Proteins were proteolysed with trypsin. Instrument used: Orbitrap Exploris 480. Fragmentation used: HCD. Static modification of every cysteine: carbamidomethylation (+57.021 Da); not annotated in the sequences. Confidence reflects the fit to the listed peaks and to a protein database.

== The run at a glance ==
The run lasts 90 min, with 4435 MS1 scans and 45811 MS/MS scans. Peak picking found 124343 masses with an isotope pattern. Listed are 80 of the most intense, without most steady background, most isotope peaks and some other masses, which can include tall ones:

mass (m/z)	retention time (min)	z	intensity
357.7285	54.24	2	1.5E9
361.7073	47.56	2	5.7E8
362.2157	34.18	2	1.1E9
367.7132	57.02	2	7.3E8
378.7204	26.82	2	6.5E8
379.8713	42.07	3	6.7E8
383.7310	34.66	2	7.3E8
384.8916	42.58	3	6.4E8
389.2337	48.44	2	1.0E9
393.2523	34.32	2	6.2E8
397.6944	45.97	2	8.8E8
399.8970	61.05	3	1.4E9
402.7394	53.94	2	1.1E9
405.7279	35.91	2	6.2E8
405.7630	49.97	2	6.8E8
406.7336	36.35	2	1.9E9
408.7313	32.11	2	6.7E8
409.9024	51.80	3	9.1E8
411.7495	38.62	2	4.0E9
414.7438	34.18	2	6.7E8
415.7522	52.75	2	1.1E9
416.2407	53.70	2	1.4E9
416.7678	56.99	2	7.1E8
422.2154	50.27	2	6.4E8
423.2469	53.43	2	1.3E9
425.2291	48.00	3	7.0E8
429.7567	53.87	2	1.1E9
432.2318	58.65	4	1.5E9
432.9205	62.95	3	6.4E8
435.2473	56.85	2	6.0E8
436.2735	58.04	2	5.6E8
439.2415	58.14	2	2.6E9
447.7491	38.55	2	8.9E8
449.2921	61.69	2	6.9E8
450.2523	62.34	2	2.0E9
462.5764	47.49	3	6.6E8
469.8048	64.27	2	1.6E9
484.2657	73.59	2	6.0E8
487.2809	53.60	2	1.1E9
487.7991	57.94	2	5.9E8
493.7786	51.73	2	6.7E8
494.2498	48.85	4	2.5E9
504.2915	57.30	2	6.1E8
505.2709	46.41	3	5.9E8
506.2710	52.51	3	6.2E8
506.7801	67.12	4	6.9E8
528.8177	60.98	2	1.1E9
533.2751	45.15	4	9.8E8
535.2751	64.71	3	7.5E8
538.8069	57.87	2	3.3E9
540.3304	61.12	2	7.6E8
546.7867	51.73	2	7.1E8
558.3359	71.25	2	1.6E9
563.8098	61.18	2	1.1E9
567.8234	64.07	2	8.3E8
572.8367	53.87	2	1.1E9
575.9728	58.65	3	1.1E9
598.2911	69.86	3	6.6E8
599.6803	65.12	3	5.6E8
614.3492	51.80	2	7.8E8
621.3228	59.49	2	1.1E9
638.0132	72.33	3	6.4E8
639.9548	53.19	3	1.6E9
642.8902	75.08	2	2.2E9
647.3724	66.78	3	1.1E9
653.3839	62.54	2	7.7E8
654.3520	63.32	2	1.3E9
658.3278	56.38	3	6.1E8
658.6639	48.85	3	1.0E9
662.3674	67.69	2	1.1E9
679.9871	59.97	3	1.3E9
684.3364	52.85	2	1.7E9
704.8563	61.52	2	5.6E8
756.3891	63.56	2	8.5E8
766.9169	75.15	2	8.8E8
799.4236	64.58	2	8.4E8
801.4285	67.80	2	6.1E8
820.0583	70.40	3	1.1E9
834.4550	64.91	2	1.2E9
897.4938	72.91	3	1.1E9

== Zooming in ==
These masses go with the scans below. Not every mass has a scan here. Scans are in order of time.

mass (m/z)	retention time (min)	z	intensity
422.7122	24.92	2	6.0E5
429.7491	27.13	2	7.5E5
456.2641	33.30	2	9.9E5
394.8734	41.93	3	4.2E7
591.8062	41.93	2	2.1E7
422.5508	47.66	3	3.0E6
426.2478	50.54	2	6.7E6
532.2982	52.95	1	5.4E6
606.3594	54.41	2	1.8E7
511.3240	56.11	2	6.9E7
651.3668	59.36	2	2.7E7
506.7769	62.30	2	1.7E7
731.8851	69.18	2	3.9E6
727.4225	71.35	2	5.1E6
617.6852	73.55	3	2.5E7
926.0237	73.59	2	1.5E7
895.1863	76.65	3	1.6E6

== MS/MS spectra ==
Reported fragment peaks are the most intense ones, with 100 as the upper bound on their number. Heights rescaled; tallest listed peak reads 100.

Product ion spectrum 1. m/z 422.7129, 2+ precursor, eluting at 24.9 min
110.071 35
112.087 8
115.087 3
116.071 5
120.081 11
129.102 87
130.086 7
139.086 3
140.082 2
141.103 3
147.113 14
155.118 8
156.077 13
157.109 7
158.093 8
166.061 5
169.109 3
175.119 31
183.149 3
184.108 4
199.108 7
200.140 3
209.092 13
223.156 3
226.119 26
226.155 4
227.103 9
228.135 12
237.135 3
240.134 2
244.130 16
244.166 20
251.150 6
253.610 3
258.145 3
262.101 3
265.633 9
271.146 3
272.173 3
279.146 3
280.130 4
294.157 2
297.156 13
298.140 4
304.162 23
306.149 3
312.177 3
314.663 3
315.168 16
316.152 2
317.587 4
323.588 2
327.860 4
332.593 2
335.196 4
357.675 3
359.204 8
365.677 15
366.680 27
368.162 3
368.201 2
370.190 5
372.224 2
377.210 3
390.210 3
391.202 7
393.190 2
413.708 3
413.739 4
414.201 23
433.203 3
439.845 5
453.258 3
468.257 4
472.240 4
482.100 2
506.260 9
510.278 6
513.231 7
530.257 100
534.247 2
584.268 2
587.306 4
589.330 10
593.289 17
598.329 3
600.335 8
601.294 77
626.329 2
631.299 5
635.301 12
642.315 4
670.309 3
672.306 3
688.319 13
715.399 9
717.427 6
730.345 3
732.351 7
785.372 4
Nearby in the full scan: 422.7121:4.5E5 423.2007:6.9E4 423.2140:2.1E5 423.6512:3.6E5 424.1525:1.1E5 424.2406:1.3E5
Assigned peaks:
  112.087 imm R-NH3
  157.109 y1-H2O
  158.093 y1-NH3
  175.119 y1
  294.157 b3-NH3
  316.152 y6²⁺
  413.708 precursor-H2O²⁺
  414.201 precursor-NH3²⁺
  453.258 b5
  510.278 b6
  534.247 y5
  631.299 y6
  642.315 a7
  670.309 b7
  688.319 y7
Match: RGPAAGCR
P(correct): 0.90

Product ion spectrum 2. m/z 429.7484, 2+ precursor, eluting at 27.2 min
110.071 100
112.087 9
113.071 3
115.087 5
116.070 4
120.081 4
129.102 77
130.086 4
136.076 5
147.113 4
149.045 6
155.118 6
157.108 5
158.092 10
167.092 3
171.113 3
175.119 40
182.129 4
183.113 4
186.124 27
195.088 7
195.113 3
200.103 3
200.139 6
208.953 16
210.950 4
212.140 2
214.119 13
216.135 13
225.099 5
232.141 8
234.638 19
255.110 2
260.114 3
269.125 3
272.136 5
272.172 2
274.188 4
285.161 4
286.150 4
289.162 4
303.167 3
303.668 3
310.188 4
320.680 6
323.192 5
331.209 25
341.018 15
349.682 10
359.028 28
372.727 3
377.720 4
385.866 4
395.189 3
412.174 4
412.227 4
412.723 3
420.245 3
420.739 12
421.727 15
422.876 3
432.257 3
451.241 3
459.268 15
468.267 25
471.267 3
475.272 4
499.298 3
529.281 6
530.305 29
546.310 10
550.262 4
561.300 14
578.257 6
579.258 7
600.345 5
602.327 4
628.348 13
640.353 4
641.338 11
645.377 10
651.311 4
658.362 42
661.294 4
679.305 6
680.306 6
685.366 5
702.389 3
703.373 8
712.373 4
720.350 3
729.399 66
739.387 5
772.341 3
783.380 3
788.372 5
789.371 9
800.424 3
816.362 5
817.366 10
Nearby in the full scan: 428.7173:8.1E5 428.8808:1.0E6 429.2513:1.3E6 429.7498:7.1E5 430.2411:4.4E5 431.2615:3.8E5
Assigned peaks:
  112.087 imm R-NH3
  157.108 y1-H2O
  158.092 y1-NH3
  175.119 y1
  272.136 y2-NH3
  289.162 y2
  420.739 precursor-H2O²⁺
  471.267 b4
  685.366 y6-NH3
  702.389 y6
Match: RQVSVNR
P(correct): 0.85
Probably mixed in: ERYETHHGVR [z=3] - y2 274.188, b2 286.150, y3 331.209, y4 468.267, b4 578.257, b5 679.305, b6 816.362

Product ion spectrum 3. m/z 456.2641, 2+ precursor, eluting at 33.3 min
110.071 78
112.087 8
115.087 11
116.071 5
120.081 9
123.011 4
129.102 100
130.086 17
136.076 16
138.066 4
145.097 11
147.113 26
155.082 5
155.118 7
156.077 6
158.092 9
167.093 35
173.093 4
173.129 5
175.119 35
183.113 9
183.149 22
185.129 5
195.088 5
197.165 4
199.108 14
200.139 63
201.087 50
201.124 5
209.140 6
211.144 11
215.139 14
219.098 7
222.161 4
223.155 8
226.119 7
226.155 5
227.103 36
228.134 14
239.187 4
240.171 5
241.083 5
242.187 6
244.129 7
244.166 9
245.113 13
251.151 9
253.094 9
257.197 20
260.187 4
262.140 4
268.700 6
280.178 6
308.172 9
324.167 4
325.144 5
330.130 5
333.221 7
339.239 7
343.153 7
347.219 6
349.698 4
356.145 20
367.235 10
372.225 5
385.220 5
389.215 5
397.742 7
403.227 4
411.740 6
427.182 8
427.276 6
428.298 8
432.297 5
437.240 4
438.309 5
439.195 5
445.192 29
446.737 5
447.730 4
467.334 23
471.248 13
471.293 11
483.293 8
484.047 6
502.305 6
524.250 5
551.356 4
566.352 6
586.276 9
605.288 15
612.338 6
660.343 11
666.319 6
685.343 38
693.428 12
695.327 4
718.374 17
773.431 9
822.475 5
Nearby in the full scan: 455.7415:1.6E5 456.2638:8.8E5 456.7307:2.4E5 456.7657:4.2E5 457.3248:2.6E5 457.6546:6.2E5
Assigned peaks:
  201.087 y2-H2O
  219.098 y2
  239.187 b2-H2O
  240.171 b2-NH3
  257.197 b2
  330.130 y3-H2O
  347.219 b6²⁺
  403.227 b7-NH3²⁺
  411.740 b7²⁺
  427.182 y4-H2O
  445.192 y4
  467.334 b4
  693.428 b6
  822.475 b7
Match: KKPIPEEA
P(correct): 0.90

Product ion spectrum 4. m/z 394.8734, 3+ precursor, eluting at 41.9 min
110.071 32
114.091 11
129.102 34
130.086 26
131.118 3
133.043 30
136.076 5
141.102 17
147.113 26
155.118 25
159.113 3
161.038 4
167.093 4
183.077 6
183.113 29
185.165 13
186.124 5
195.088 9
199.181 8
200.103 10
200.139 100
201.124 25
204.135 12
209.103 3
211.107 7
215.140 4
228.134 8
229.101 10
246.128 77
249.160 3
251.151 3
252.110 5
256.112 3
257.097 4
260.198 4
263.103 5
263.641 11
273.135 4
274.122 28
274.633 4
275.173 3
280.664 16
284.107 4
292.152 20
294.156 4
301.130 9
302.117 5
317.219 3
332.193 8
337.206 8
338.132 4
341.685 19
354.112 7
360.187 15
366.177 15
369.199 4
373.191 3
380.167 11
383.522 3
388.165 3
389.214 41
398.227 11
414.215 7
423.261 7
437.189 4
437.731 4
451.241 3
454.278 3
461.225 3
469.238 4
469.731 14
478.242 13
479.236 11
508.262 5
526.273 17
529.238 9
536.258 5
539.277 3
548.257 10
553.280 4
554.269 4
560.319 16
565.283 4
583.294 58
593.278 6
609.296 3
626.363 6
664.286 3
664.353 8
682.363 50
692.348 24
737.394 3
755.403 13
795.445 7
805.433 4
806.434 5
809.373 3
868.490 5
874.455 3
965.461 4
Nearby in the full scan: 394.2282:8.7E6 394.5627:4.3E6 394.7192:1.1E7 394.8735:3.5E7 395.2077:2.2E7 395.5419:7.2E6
Assigned peaks:
  110.071 imm H
  129.102 y1-H2O
  130.086 y1-NH3
  133.043 imm C(cam)
  147.113 y1
  167.093 int. GH-CO
  186.124 y2-H2O
  195.088 int. GH
  200.139 a2
  204.135 y2
  211.107 b2-NH3
  228.134 b2
  246.128 int. IC-CO
  252.110 int. GHG
  263.641 y6²⁺
  274.122 int. IC
  275.173 y3
  292.152 y7²⁺
  294.156 int. VGH
  332.193 y4
  341.685 y8²⁺
  373.191 int. CLV
  388.165 b3
  389.214 y5
  398.227 y9²⁺
  469.731 y10-NH3²⁺
  478.242 y10²⁺
  526.273 y6
  583.294 y7
  682.363 y8
  795.445 y9
Match: NICLVGHGGAGK
P(correct): 0.99
Probably mixed in: AQIIETAHAVK [z=3] - b2 200.103, y3 317.219, y4 454.278, y6 626.363, y7 755.403, y8 868.490

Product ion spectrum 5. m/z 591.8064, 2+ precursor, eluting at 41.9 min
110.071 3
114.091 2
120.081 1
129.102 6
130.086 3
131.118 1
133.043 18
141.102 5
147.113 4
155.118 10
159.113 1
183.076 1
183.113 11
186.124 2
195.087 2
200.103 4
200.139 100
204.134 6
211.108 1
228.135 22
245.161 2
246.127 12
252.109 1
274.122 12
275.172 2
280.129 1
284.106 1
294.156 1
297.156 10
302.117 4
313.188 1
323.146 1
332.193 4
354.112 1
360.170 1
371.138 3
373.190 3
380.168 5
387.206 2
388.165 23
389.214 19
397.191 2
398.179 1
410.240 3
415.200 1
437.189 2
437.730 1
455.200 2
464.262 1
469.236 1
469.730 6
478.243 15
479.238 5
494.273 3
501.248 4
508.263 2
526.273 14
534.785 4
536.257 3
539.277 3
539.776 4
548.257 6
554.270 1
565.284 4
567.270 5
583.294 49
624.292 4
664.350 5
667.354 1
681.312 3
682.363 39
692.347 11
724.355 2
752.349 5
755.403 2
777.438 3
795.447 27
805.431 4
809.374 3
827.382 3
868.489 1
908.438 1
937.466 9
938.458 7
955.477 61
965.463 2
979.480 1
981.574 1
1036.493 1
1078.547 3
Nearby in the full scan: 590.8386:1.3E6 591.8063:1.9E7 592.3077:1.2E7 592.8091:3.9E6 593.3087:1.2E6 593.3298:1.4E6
Same neutral mass as scan 4, in a different charge state and at about the same time. Recurring here: scan 4's y3, y4, y5, y6, y7, y8, y9 and y10²⁺.
Assigned peaks:
  110.071 imm H
  129.102 y1-H2O
  130.086 y1-NH3
  133.043 imm C(cam)
  147.113 y1
  186.124 y2-H2O
  195.087 int. GH
  200.139 a2
  204.134 y2
  211.108 b2-NH3
  228.135 b2
  246.127 int. IC-CO
  252.109 int. GHG
  274.122 int. IC
  275.172 y3
  294.156 int. VGH
  323.146 int. HGGA
  332.193 y4
  360.170 a3
  371.138 b3-NH3
  373.190 int. CLV
  387.206 int. ICL
  388.165 b3
  389.214 y5
  469.730 y10-NH3²⁺
  478.243 y10²⁺
  501.248 b4
  526.273 y6
  534.785 y11²⁺
  583.294 y7
  682.363 y8
  795.447 y9
  908.438 b9
  938.458 y10-NH3
  955.477 y10
  979.480 b10
  1036.493 b11
Match: NICLVGHGGAGK
P(correct): 0.99
Probably mixed in: AQIIETAHAVK [z=2] - b2 200.103, b3 313.188, y7 755.403, y8 868.489, y9 981.574

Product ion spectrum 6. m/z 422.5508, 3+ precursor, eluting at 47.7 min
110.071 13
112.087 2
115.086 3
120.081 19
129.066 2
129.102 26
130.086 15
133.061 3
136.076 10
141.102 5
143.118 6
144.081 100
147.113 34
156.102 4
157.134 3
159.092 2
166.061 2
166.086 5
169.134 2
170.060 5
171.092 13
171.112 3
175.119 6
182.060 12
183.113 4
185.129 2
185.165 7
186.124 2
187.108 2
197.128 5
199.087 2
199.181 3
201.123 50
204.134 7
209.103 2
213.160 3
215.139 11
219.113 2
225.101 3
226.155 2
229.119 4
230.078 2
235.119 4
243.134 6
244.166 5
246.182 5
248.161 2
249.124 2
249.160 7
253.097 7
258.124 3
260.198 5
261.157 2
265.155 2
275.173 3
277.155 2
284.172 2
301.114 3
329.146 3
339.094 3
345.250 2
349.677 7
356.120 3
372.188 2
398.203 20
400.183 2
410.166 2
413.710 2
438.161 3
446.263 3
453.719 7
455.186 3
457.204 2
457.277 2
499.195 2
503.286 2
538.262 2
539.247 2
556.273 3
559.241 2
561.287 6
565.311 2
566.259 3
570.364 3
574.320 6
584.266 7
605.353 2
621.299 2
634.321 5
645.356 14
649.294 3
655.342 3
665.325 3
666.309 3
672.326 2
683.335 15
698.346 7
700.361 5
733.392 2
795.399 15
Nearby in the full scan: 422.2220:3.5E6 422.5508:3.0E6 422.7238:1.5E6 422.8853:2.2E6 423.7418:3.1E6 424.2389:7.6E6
Assigned peaks:
  110.071 imm H
  129.102 y1-H2O
  130.086 y1-NH3
  147.113 y1
  201.123 a2
  229.119 b2
  260.198 y2
  349.677 y6²⁺
  398.203 y7²⁺
  446.263 y4
  453.719 y8-H2O²⁺
  561.287 y5
  649.294 int. PHDEGL
  698.346 y6
  795.399 y7
Match: DIIEPHDEGLK
P(correct): 0.99

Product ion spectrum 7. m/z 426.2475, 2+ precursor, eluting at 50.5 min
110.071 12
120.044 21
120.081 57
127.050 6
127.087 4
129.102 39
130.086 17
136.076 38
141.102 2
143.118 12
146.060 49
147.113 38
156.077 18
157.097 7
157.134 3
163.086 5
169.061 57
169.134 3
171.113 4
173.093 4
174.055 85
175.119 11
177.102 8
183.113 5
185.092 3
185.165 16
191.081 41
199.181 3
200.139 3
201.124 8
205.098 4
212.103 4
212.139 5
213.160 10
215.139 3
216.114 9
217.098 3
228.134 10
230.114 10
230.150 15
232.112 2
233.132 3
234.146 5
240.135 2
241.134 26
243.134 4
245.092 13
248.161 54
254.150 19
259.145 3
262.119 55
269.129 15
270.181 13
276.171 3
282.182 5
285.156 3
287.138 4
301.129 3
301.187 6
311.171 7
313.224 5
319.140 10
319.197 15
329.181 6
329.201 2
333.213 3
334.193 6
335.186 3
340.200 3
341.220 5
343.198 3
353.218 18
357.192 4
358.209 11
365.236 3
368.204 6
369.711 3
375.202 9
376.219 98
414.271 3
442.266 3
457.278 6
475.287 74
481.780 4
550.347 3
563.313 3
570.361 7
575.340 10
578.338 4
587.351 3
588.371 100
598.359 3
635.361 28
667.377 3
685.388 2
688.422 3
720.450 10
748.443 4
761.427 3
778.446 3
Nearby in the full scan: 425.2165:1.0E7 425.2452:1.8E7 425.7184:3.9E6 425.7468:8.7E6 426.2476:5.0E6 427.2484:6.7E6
Assigned peaks:
  129.102 y1-H2O
  130.086 y1-NH3
  136.076 imm Y
  147.113 y1
  234.146 y2
  259.145 b2-H2O
  333.213 y3
  575.340 y5
  688.422 y6
Match: YIIEVSK
P(correct): 0.65

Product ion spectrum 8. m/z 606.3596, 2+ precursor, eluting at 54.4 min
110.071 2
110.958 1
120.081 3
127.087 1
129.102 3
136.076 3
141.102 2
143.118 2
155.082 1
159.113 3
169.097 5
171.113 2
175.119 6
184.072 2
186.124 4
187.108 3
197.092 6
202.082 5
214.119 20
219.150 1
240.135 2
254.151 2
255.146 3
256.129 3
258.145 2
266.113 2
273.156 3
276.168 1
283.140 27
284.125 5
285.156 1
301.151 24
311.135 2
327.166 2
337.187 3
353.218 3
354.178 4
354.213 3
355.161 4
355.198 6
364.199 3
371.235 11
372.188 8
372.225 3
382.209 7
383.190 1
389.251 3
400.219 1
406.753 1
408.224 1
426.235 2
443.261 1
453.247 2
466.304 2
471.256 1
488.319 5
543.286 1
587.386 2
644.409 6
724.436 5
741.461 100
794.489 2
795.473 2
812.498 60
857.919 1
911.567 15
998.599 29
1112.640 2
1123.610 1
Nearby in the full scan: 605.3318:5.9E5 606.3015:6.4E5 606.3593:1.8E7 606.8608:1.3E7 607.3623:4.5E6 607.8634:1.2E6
Assigned peaks:
  127.087 int. PG-CO
  141.102 int. AP-CO
  143.118 int. VA-CO
  155.082 int. PG
  159.113 int. SV-CO
  169.097 int. AP
  171.113 int. VA
  175.119 y1
  184.072 int. NS-H2O
  186.124 a2
  187.108 int. SV
  197.092 b2-NH3
  202.082 int. NS
  214.119 b2
  240.135 int. SVA-H2O
  254.151 int. PGV
  258.145 int. SVA
  273.156 a3
  276.168 y2
  283.140 b3-H2O
  284.125 b3-NH3
  301.151 b3
  353.218 int. PGVV
  355.198 int. SVAP
  371.235 y7²⁺
  372.188 int. NSVA
  372.225 y3-NH3
  382.209 b4-H2O
  383.190 b4-NH3
  389.251 y3
  400.219 b4
  406.753 y8²⁺
  443.261 a5
  453.247 b5-H2O
  466.304 int. PGVVL
  471.256 b5
  488.319 y4
  587.386 y5
  644.409 y6
  724.436 y7-NH3
  741.461 y7
  794.489 y8-H2O
  795.473 y8-NH3
  812.498 y8
  911.567 y9
  998.599 y10
  1112.640 y11
Match: VNSVAPGVVLTR
P(correct): 0.99

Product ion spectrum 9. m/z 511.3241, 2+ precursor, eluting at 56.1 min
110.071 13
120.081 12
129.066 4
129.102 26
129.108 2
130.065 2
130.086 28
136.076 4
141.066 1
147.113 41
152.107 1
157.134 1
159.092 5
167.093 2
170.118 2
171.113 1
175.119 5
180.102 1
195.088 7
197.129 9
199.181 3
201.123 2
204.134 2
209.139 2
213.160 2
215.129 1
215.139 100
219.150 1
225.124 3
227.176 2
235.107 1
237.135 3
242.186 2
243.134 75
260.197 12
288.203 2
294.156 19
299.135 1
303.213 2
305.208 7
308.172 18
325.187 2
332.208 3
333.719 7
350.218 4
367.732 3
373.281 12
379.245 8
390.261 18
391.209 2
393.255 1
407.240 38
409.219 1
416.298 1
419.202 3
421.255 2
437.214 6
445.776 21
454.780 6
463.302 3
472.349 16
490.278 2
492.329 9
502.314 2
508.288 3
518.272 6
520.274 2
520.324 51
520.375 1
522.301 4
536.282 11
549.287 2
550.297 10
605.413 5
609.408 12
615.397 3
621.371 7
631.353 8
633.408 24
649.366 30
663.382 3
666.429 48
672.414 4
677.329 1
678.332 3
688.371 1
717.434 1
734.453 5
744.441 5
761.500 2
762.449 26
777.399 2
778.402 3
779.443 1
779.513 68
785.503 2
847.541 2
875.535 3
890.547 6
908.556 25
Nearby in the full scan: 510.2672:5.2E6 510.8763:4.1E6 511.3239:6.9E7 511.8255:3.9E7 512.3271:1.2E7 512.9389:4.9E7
Assigned peaks:
  110.071 imm H
  129.102 y1-H2O
  130.086 y1-NH3
  147.113 y1
  167.093 int. GH-CO
  171.113 int. LG
  195.088 int. GH
  199.181 int. LI-CO
  209.139 int. HV-CO
  213.160 int. VL
  215.139 a2
  225.124 b2-H2O
  227.176 int. LI
  237.135 int. HV
  242.186 y2-H2O
  243.134 b2
  260.197 y2
  294.156 int. GHV
  305.208 y5²⁺
  308.172 int. LGH
  325.187 b6²⁺
  333.719 y6²⁺
  350.218 int. HVL
  373.281 y3
  390.261 y7²⁺
  407.240 int. LGHV
  437.214 int. ELGH
  445.776 y8-H2O²⁺
  454.780 y8²⁺
  463.302 int. HVLI
  472.349 y4
  502.314 precursor-H2O²⁺
  522.301 a5
  550.297 b5
  609.408 y5
  621.371 a6
  631.353 b6-H2O
  649.366 b6
  666.429 y6
  734.453 a7
  744.441 b7-H2O
  762.449 b7
  779.513 y7
  847.541 a8
  875.535 b8
  890.547 y8-H2O
  908.556 y8
Match: LELGHVLIK
P(correct): 0.99
Probably mixed in: GANWREPNLKPSNWNLGAQLKR [z=5] - b2 129.066, y1 175.119, y2 303.213, y3 416.298, y5 615.397, y6 672.414, y7 785.503

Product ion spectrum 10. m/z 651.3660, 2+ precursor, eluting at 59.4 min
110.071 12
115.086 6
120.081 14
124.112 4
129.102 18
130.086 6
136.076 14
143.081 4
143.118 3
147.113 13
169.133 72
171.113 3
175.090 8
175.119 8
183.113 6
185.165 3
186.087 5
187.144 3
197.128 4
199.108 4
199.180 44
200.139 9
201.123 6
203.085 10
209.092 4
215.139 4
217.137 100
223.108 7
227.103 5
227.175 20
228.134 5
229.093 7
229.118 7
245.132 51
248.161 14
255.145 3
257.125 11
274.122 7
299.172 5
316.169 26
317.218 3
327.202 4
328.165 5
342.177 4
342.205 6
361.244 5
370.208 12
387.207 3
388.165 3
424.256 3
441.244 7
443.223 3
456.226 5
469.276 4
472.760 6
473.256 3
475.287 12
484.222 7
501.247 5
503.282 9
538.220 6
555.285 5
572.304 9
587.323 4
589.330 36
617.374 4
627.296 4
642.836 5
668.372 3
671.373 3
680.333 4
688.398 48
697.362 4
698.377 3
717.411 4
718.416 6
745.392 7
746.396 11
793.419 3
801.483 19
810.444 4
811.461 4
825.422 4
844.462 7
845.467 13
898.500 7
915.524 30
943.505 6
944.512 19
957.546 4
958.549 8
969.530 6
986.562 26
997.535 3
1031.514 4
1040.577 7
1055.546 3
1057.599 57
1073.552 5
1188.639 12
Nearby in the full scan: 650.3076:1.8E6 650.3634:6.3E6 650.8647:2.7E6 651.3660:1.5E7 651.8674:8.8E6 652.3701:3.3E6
Assigned peaks:
  115.086 int. AA-CO
  129.102 y1-H2O
  130.086 y1-NH3
  143.081 int. AA
  147.113 y1
  175.090 int. MA-CO
  186.087 int. AN
  187.144 int. IT-CO
  197.128 int. IT-H2O
  200.139 int. NL-CO
  203.085 int. MA
  215.139 int. IT
  217.137 a2
  228.134 int. NL
  229.093 int. NN
  245.132 b2
  248.161 y2
  257.125 int. AAN
  274.122 int. MAA
  299.172 int. ANL
  316.169 b3
  327.202 int. NLV
  342.177 int. NNI
  361.244 y3
  370.208 int. AANL
  387.207 b4
  388.165 int. MAAN
  441.244 int. NLVN
  443.223 int. NNIT
  473.256 a5
  475.287 y4
  484.222 b5-NH3
  501.247 b5
  572.304 y5-NH3
  589.330 y5
  671.373 y6-NH3
  688.398 y6
  801.483 y7
  898.500 y8-NH3
  915.524 y8
  969.530 y9-NH3
  986.562 y9
  1040.577 y10-NH3
  1057.599 y10
  1188.639 y11
Match: IMAANLVNNITK
P(correct): 0.99
Probably mixed in: LIEPETIADVAK [z=2] - b2 227.175, y3 317.218, y5 503.282, y7 717.411, y9 943.505

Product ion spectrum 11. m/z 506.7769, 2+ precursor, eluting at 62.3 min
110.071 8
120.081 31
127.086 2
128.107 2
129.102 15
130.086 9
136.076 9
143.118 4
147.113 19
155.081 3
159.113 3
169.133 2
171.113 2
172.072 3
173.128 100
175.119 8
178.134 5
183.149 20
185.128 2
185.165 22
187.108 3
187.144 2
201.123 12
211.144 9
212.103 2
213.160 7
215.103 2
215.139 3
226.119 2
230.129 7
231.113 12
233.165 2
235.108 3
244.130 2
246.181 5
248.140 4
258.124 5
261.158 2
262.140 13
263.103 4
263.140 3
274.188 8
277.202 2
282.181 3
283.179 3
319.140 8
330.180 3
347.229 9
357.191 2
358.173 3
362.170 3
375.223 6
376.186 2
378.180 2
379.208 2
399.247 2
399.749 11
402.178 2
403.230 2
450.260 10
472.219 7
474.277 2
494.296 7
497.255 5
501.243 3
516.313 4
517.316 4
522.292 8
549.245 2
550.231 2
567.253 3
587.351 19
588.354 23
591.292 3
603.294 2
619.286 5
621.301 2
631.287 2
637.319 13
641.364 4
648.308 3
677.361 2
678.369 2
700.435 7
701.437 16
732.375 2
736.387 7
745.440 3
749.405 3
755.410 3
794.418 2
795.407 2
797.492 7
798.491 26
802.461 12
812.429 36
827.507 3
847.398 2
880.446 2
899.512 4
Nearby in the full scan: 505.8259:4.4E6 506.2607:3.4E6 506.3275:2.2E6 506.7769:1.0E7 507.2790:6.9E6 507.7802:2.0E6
Assigned peaks:
  120.081 imm F
  129.102 y1-H2O
  130.086 y1-NH3
  147.113 y1
  173.128 a2
  201.123 b2
  246.181 y2
  319.140 int. GNF
  347.229 y3
  494.296 y4
  501.243 b5-H2O
  641.364 y5
  648.308 b6-H2O
  755.410 y6
  794.418 y7-H2O
  795.407 y7-NH3
  812.429 y7
Match: SLGNFFTVK
P(correct): 0.99
Probably mixed in: IVPLALEVR [z=2] - y1 175.119, b2 213.160, y2 274.188, y3 403.230, y4 516.313, y5 587.351, y6 700.435, y7 797.492

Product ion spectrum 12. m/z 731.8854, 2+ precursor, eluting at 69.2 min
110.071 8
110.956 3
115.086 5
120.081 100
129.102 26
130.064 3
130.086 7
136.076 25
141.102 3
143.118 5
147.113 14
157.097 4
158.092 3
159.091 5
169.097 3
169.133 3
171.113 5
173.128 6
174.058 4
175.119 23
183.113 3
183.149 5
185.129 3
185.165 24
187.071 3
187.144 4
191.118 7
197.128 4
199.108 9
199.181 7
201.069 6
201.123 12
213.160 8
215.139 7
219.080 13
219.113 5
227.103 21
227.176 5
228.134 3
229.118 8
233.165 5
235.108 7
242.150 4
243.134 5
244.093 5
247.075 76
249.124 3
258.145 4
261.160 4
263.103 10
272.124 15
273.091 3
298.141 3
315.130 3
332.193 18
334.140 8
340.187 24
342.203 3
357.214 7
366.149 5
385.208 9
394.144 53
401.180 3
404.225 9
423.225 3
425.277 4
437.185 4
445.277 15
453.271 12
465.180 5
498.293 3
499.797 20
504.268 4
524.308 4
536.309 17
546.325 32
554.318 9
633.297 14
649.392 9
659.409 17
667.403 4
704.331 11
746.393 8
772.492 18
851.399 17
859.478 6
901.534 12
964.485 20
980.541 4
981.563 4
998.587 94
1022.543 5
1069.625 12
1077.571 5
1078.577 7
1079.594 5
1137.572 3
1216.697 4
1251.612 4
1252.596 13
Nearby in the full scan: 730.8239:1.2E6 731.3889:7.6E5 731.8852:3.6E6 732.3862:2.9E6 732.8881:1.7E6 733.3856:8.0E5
Assigned peaks:
  120.081 imm F
  129.102 y1-H2O
  130.086 y1-NH3
  141.102 int. AP-CO
  143.118 int. IG-CO
  147.113 y1
  169.097 int. AP
  171.113 int. IG
  187.144 int. IT-CO
  191.118 int. FA-CO
  197.128 int. IT-H2O
  199.108 int. PE-CO
  199.181 int. LI-CO
  215.139 int. IT
  219.080 a2
  219.113 int. FA
  227.103 int. PE
  227.176 int. LI
  235.108 int. DF-CO
  243.134 int. EL
  247.075 b2
  258.145 y2-NH3
  263.103 int. DF
  298.141 int. APE
  332.193 y3
  334.140 int. DFA
  340.187 int. PEL
  366.149 a3
  394.144 b3
  437.185 a4
  445.277 y4
  453.271 int. PELI
  465.180 b4
  499.797 y9²⁺
  546.325 y5
  554.318 int. PELIT
  659.409 y6
  667.403 int. PELITI
  772.492 y7
  901.534 y8
  981.563 y9-NH3
  998.587 y9
  1069.625 y10
  1216.697 y11
Match: MDFAPELITIGQK
P(correct): 0.99

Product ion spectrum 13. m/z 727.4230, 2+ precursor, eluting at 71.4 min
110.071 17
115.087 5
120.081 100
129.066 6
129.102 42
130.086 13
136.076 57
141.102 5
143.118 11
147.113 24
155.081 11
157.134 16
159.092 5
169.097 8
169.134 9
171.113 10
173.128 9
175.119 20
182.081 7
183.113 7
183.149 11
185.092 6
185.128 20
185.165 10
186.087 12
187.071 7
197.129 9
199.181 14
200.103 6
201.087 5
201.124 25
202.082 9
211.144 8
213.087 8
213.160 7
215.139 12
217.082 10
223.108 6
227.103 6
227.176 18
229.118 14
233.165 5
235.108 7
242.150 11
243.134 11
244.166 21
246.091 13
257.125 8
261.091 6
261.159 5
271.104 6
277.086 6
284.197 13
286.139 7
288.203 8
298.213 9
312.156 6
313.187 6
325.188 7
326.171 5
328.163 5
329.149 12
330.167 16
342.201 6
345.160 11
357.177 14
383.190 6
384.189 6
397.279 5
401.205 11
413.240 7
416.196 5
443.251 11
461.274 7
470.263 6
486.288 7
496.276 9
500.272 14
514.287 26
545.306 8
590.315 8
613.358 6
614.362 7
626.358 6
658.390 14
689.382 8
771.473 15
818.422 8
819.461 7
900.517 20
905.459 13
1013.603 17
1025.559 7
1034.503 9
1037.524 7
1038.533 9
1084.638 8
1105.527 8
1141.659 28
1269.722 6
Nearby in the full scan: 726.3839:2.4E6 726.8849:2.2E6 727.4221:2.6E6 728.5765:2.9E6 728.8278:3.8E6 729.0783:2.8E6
Assigned peaks:
  157.134 a2
  175.119 y1
  185.128 b2
  288.203 y2
  313.187 b3
  545.306 y4
  626.358 y11-H2O²⁺
  658.390 y5
  771.473 y6
  900.517 y7
  1013.603 y8
  1084.638 y9
  1141.659 y10
  1269.722 y11
Match: IAQGALEILQEIR
P(correct): 0.99

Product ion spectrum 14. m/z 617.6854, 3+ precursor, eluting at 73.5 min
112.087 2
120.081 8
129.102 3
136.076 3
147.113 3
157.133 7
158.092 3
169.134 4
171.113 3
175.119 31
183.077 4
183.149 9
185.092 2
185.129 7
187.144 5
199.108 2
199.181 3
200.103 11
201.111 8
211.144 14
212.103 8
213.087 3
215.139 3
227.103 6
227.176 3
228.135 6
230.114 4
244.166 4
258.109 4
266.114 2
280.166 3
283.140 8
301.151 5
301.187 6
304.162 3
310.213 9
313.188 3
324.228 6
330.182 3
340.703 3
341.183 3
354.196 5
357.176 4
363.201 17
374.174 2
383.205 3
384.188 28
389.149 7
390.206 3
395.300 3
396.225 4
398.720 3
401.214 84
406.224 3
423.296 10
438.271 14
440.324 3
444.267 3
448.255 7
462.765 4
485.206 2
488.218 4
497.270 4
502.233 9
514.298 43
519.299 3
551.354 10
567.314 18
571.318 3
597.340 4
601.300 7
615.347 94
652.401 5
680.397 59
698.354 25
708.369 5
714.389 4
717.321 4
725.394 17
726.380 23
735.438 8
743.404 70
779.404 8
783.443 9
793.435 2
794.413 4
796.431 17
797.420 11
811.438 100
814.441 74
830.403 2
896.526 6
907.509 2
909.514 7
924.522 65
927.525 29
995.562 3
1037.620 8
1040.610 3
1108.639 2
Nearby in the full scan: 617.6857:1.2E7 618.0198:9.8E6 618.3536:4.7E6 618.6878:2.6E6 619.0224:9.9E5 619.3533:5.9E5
Assigned peaks:
  112.087 imm R-NH3
  157.133 int. LA-CO
  158.092 y1-NH3
  175.119 y1
  183.149 a2
  185.129 int. LA
  187.144 int. TL-CO
  199.108 int. PE-CO
  199.181 int. IL-CO
  200.103 int. AQ
  201.111 y3²⁺
  211.144 b2
  212.103 int. QT-H2O
  215.139 int. TL
  227.103 int. PE
  227.176 int. IL
  228.135 int. VQ
  230.114 int. QT
  258.109 int. QE
  283.140 int. AQT-H2O
  301.151 int. AQT
  304.162 y2
  310.213 int. PIV
  313.188 int. LAQ
  324.228 b3
  357.176 int. VQE
  363.201 y6-H2O²⁺
  374.174 int. EMI
  383.205 y3-H2O
  384.188 y3-NH3
  389.149 int. QEM
  395.300 a4
  398.720 y7-H2O²⁺
  401.214 y3
  423.296 b4
  438.271 int. PIVQ
  488.218 int. VQEM
  497.270 y4-NH3
  502.233 int. QEMI
  514.298 y4
  551.354 b5
  567.314 int. PIVQE
  597.340 y5-H2O
  615.347 y5
  652.401 a6
  680.397 b6
  698.354 int. PIVQEM
  725.394 y6-H2O
  726.380 y6-NH3
  743.404 y6
  783.443 a7
  793.435 b7-H2O
  794.413 b7-NH3
  796.431 y7-H2O
  797.420 y7-NH3
  811.438 b7
  814.441 y7
  896.526 a8
  909.514 y8-H2O
  924.522 b8
  927.525 y8
  1040.610 y9
  1108.639 b10
Match: IPIVQEMILAQTLPER
P(correct): 0.99

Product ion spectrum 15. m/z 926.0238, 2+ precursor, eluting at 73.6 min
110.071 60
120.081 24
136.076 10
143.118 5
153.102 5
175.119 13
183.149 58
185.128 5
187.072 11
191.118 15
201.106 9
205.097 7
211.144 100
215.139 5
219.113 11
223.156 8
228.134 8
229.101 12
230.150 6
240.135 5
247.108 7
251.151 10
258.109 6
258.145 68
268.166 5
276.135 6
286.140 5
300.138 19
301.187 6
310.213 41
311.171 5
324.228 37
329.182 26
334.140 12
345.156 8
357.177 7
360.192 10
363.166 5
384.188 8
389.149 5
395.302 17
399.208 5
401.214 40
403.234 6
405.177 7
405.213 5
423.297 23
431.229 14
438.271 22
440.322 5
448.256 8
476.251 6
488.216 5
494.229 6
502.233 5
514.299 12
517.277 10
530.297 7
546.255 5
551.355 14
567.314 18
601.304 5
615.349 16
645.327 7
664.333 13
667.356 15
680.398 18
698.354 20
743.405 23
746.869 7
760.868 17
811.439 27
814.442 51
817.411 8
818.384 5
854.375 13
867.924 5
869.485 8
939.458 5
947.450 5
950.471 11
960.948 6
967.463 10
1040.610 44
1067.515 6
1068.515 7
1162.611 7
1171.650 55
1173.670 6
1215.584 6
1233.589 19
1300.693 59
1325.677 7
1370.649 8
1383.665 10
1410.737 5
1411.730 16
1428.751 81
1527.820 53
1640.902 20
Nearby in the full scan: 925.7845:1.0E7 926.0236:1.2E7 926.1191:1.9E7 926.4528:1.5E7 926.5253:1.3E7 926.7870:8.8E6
Same neutral mass as scan 14, at another charge and at about the same time. Shared peaks include that scan's b7, y1, y3, y4, y5, y6, y7 and y9.
Assigned peaks:
  175.119 y1
  183.149 a2
  185.128 int. LA
  211.144 b2
  215.139 int. TL
  228.134 int. VQ
  258.109 int. QE
  310.213 int. PIV
  324.228 b3
  357.177 int. VQE
  384.188 y3-NH3
  389.149 int. QEM
  395.302 a4
  401.214 y3
  423.297 b4
  438.271 int. PIVQ
  488.216 int. VQEM
  502.233 int. QEMI
  514.299 y4
  551.355 b5
  567.314 int. PIVQE
  615.349 y5
  680.398 b6
  698.354 int. PIVQEM
  743.405 y6
  811.439 b7
  814.442 y7
  869.485 y15²⁺
  1040.610 y9
  1171.650 y10
  1300.693 y11
  1410.737 y12-H2O
  1411.730 y12-NH3
  1428.751 y12
  1527.820 y13
  1640.902 y14
Match: IPIVQEMILAQTLPER
P(correct): 0.99

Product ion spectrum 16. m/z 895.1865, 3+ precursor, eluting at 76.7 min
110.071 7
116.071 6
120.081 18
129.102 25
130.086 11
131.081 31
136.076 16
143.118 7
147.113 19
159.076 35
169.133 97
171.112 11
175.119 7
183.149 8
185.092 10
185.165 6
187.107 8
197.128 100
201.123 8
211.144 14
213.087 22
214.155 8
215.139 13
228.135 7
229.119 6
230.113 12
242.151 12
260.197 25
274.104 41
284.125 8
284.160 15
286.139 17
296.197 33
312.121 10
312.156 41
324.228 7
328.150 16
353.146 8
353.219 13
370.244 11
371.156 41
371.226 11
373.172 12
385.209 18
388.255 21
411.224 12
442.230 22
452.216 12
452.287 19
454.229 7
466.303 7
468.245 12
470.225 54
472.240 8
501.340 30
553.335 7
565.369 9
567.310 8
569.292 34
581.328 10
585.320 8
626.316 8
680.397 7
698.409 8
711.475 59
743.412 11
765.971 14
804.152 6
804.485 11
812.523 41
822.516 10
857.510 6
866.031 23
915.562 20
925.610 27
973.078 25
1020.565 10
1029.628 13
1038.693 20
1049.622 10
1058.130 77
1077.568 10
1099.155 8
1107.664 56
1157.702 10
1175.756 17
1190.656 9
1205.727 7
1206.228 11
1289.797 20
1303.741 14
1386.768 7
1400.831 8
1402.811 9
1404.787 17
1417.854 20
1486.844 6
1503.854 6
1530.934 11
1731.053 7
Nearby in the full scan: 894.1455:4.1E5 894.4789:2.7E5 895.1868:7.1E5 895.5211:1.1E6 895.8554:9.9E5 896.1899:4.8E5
Assigned peaks:
  110.071 imm H
  129.102 y1-H2O
  130.086 y1-NH3
  131.081 a2
  143.118 int. GL-CO
  147.113 y1
  159.076 b2
  169.133 int. PV-CO
  171.112 int. GL
  183.149 int. PI-CO
  185.092 int. DP-CO
  187.107 int. VS
  197.128 int. PV
  201.123 int. SL
  211.144 int. PI
  213.087 int. DP
  214.155 int. LQ-CO
  215.139 int. LT
  229.119 int. LD
  242.151 int. LQ
  260.197 y2
  274.104 b3
  284.125 int. ADP
  286.139 int. GLD
  296.197 int. PVV
  312.156 int. DPV
  324.228 int. PIL
  353.146 b4-H2O
  353.219 int. PVVG
  370.244 y3-H2O
  371.156 b4
  371.226 y3-NH3
  385.209 int. VGLD
  388.255 y3
  411.224 int. DPVV
  442.230 a5
  452.216 b5-H2O
  452.287 int. PILQ
  466.303 int. PVVGL
  470.225 b5
  501.340 y4
  565.369 int. PILQI
  569.292 b6
  581.328 int. PVVGLD
  626.316 b7
  711.475 y6
  765.971 y13²⁺
  804.152 y22³⁺
  804.485 y22³⁺ isotope
  812.523 y7
  822.516 y14²⁺
  857.510 y15-NH3²⁺
  866.031 y15²⁺
  915.562 y16²⁺
  925.610 y8
  973.078 y17²⁺
  1029.628 y18²⁺
  1038.693 y9
  1049.622 y19-NH3²⁺
  1058.130 y19²⁺
  1099.155 y20-NH3²⁺
  1107.664 y20²⁺
  1175.756 y10
  1205.727 y22²⁺
  1206.228 y22²⁺ isotope
  1289.797 y11
  1400.831 y12-NH3
  1417.854 y12
  1530.934 y13
  1731.053 y15
Match: SADPVVGLDVSLLQNHLLTPILQIK
P(correct): 0.99

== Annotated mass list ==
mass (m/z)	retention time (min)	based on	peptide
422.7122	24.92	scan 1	RGPAAGCR
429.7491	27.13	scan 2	RQVSVNR
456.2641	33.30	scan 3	KKPIPEEA
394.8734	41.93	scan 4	NICLVGHGGAGK
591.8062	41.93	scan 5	NICLVGHGGAGK
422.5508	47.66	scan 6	DIIEPHDEGLK
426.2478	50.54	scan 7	YIIEVSK (uncertain)
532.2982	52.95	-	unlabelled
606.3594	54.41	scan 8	VNSVAPGVVLTR
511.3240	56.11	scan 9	LELGHVLIK
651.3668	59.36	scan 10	IMAANLVNNITK
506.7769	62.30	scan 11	SLGNFFTVK
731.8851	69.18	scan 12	MDFAPELITIGQK
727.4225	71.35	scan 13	IAQGALEILQEIR
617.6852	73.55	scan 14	IPIVQEMILAQTLPER
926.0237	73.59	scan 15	IPIVQEMILAQTLPER
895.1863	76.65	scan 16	SADPVVGLDVSLLQNHLLTPILQIK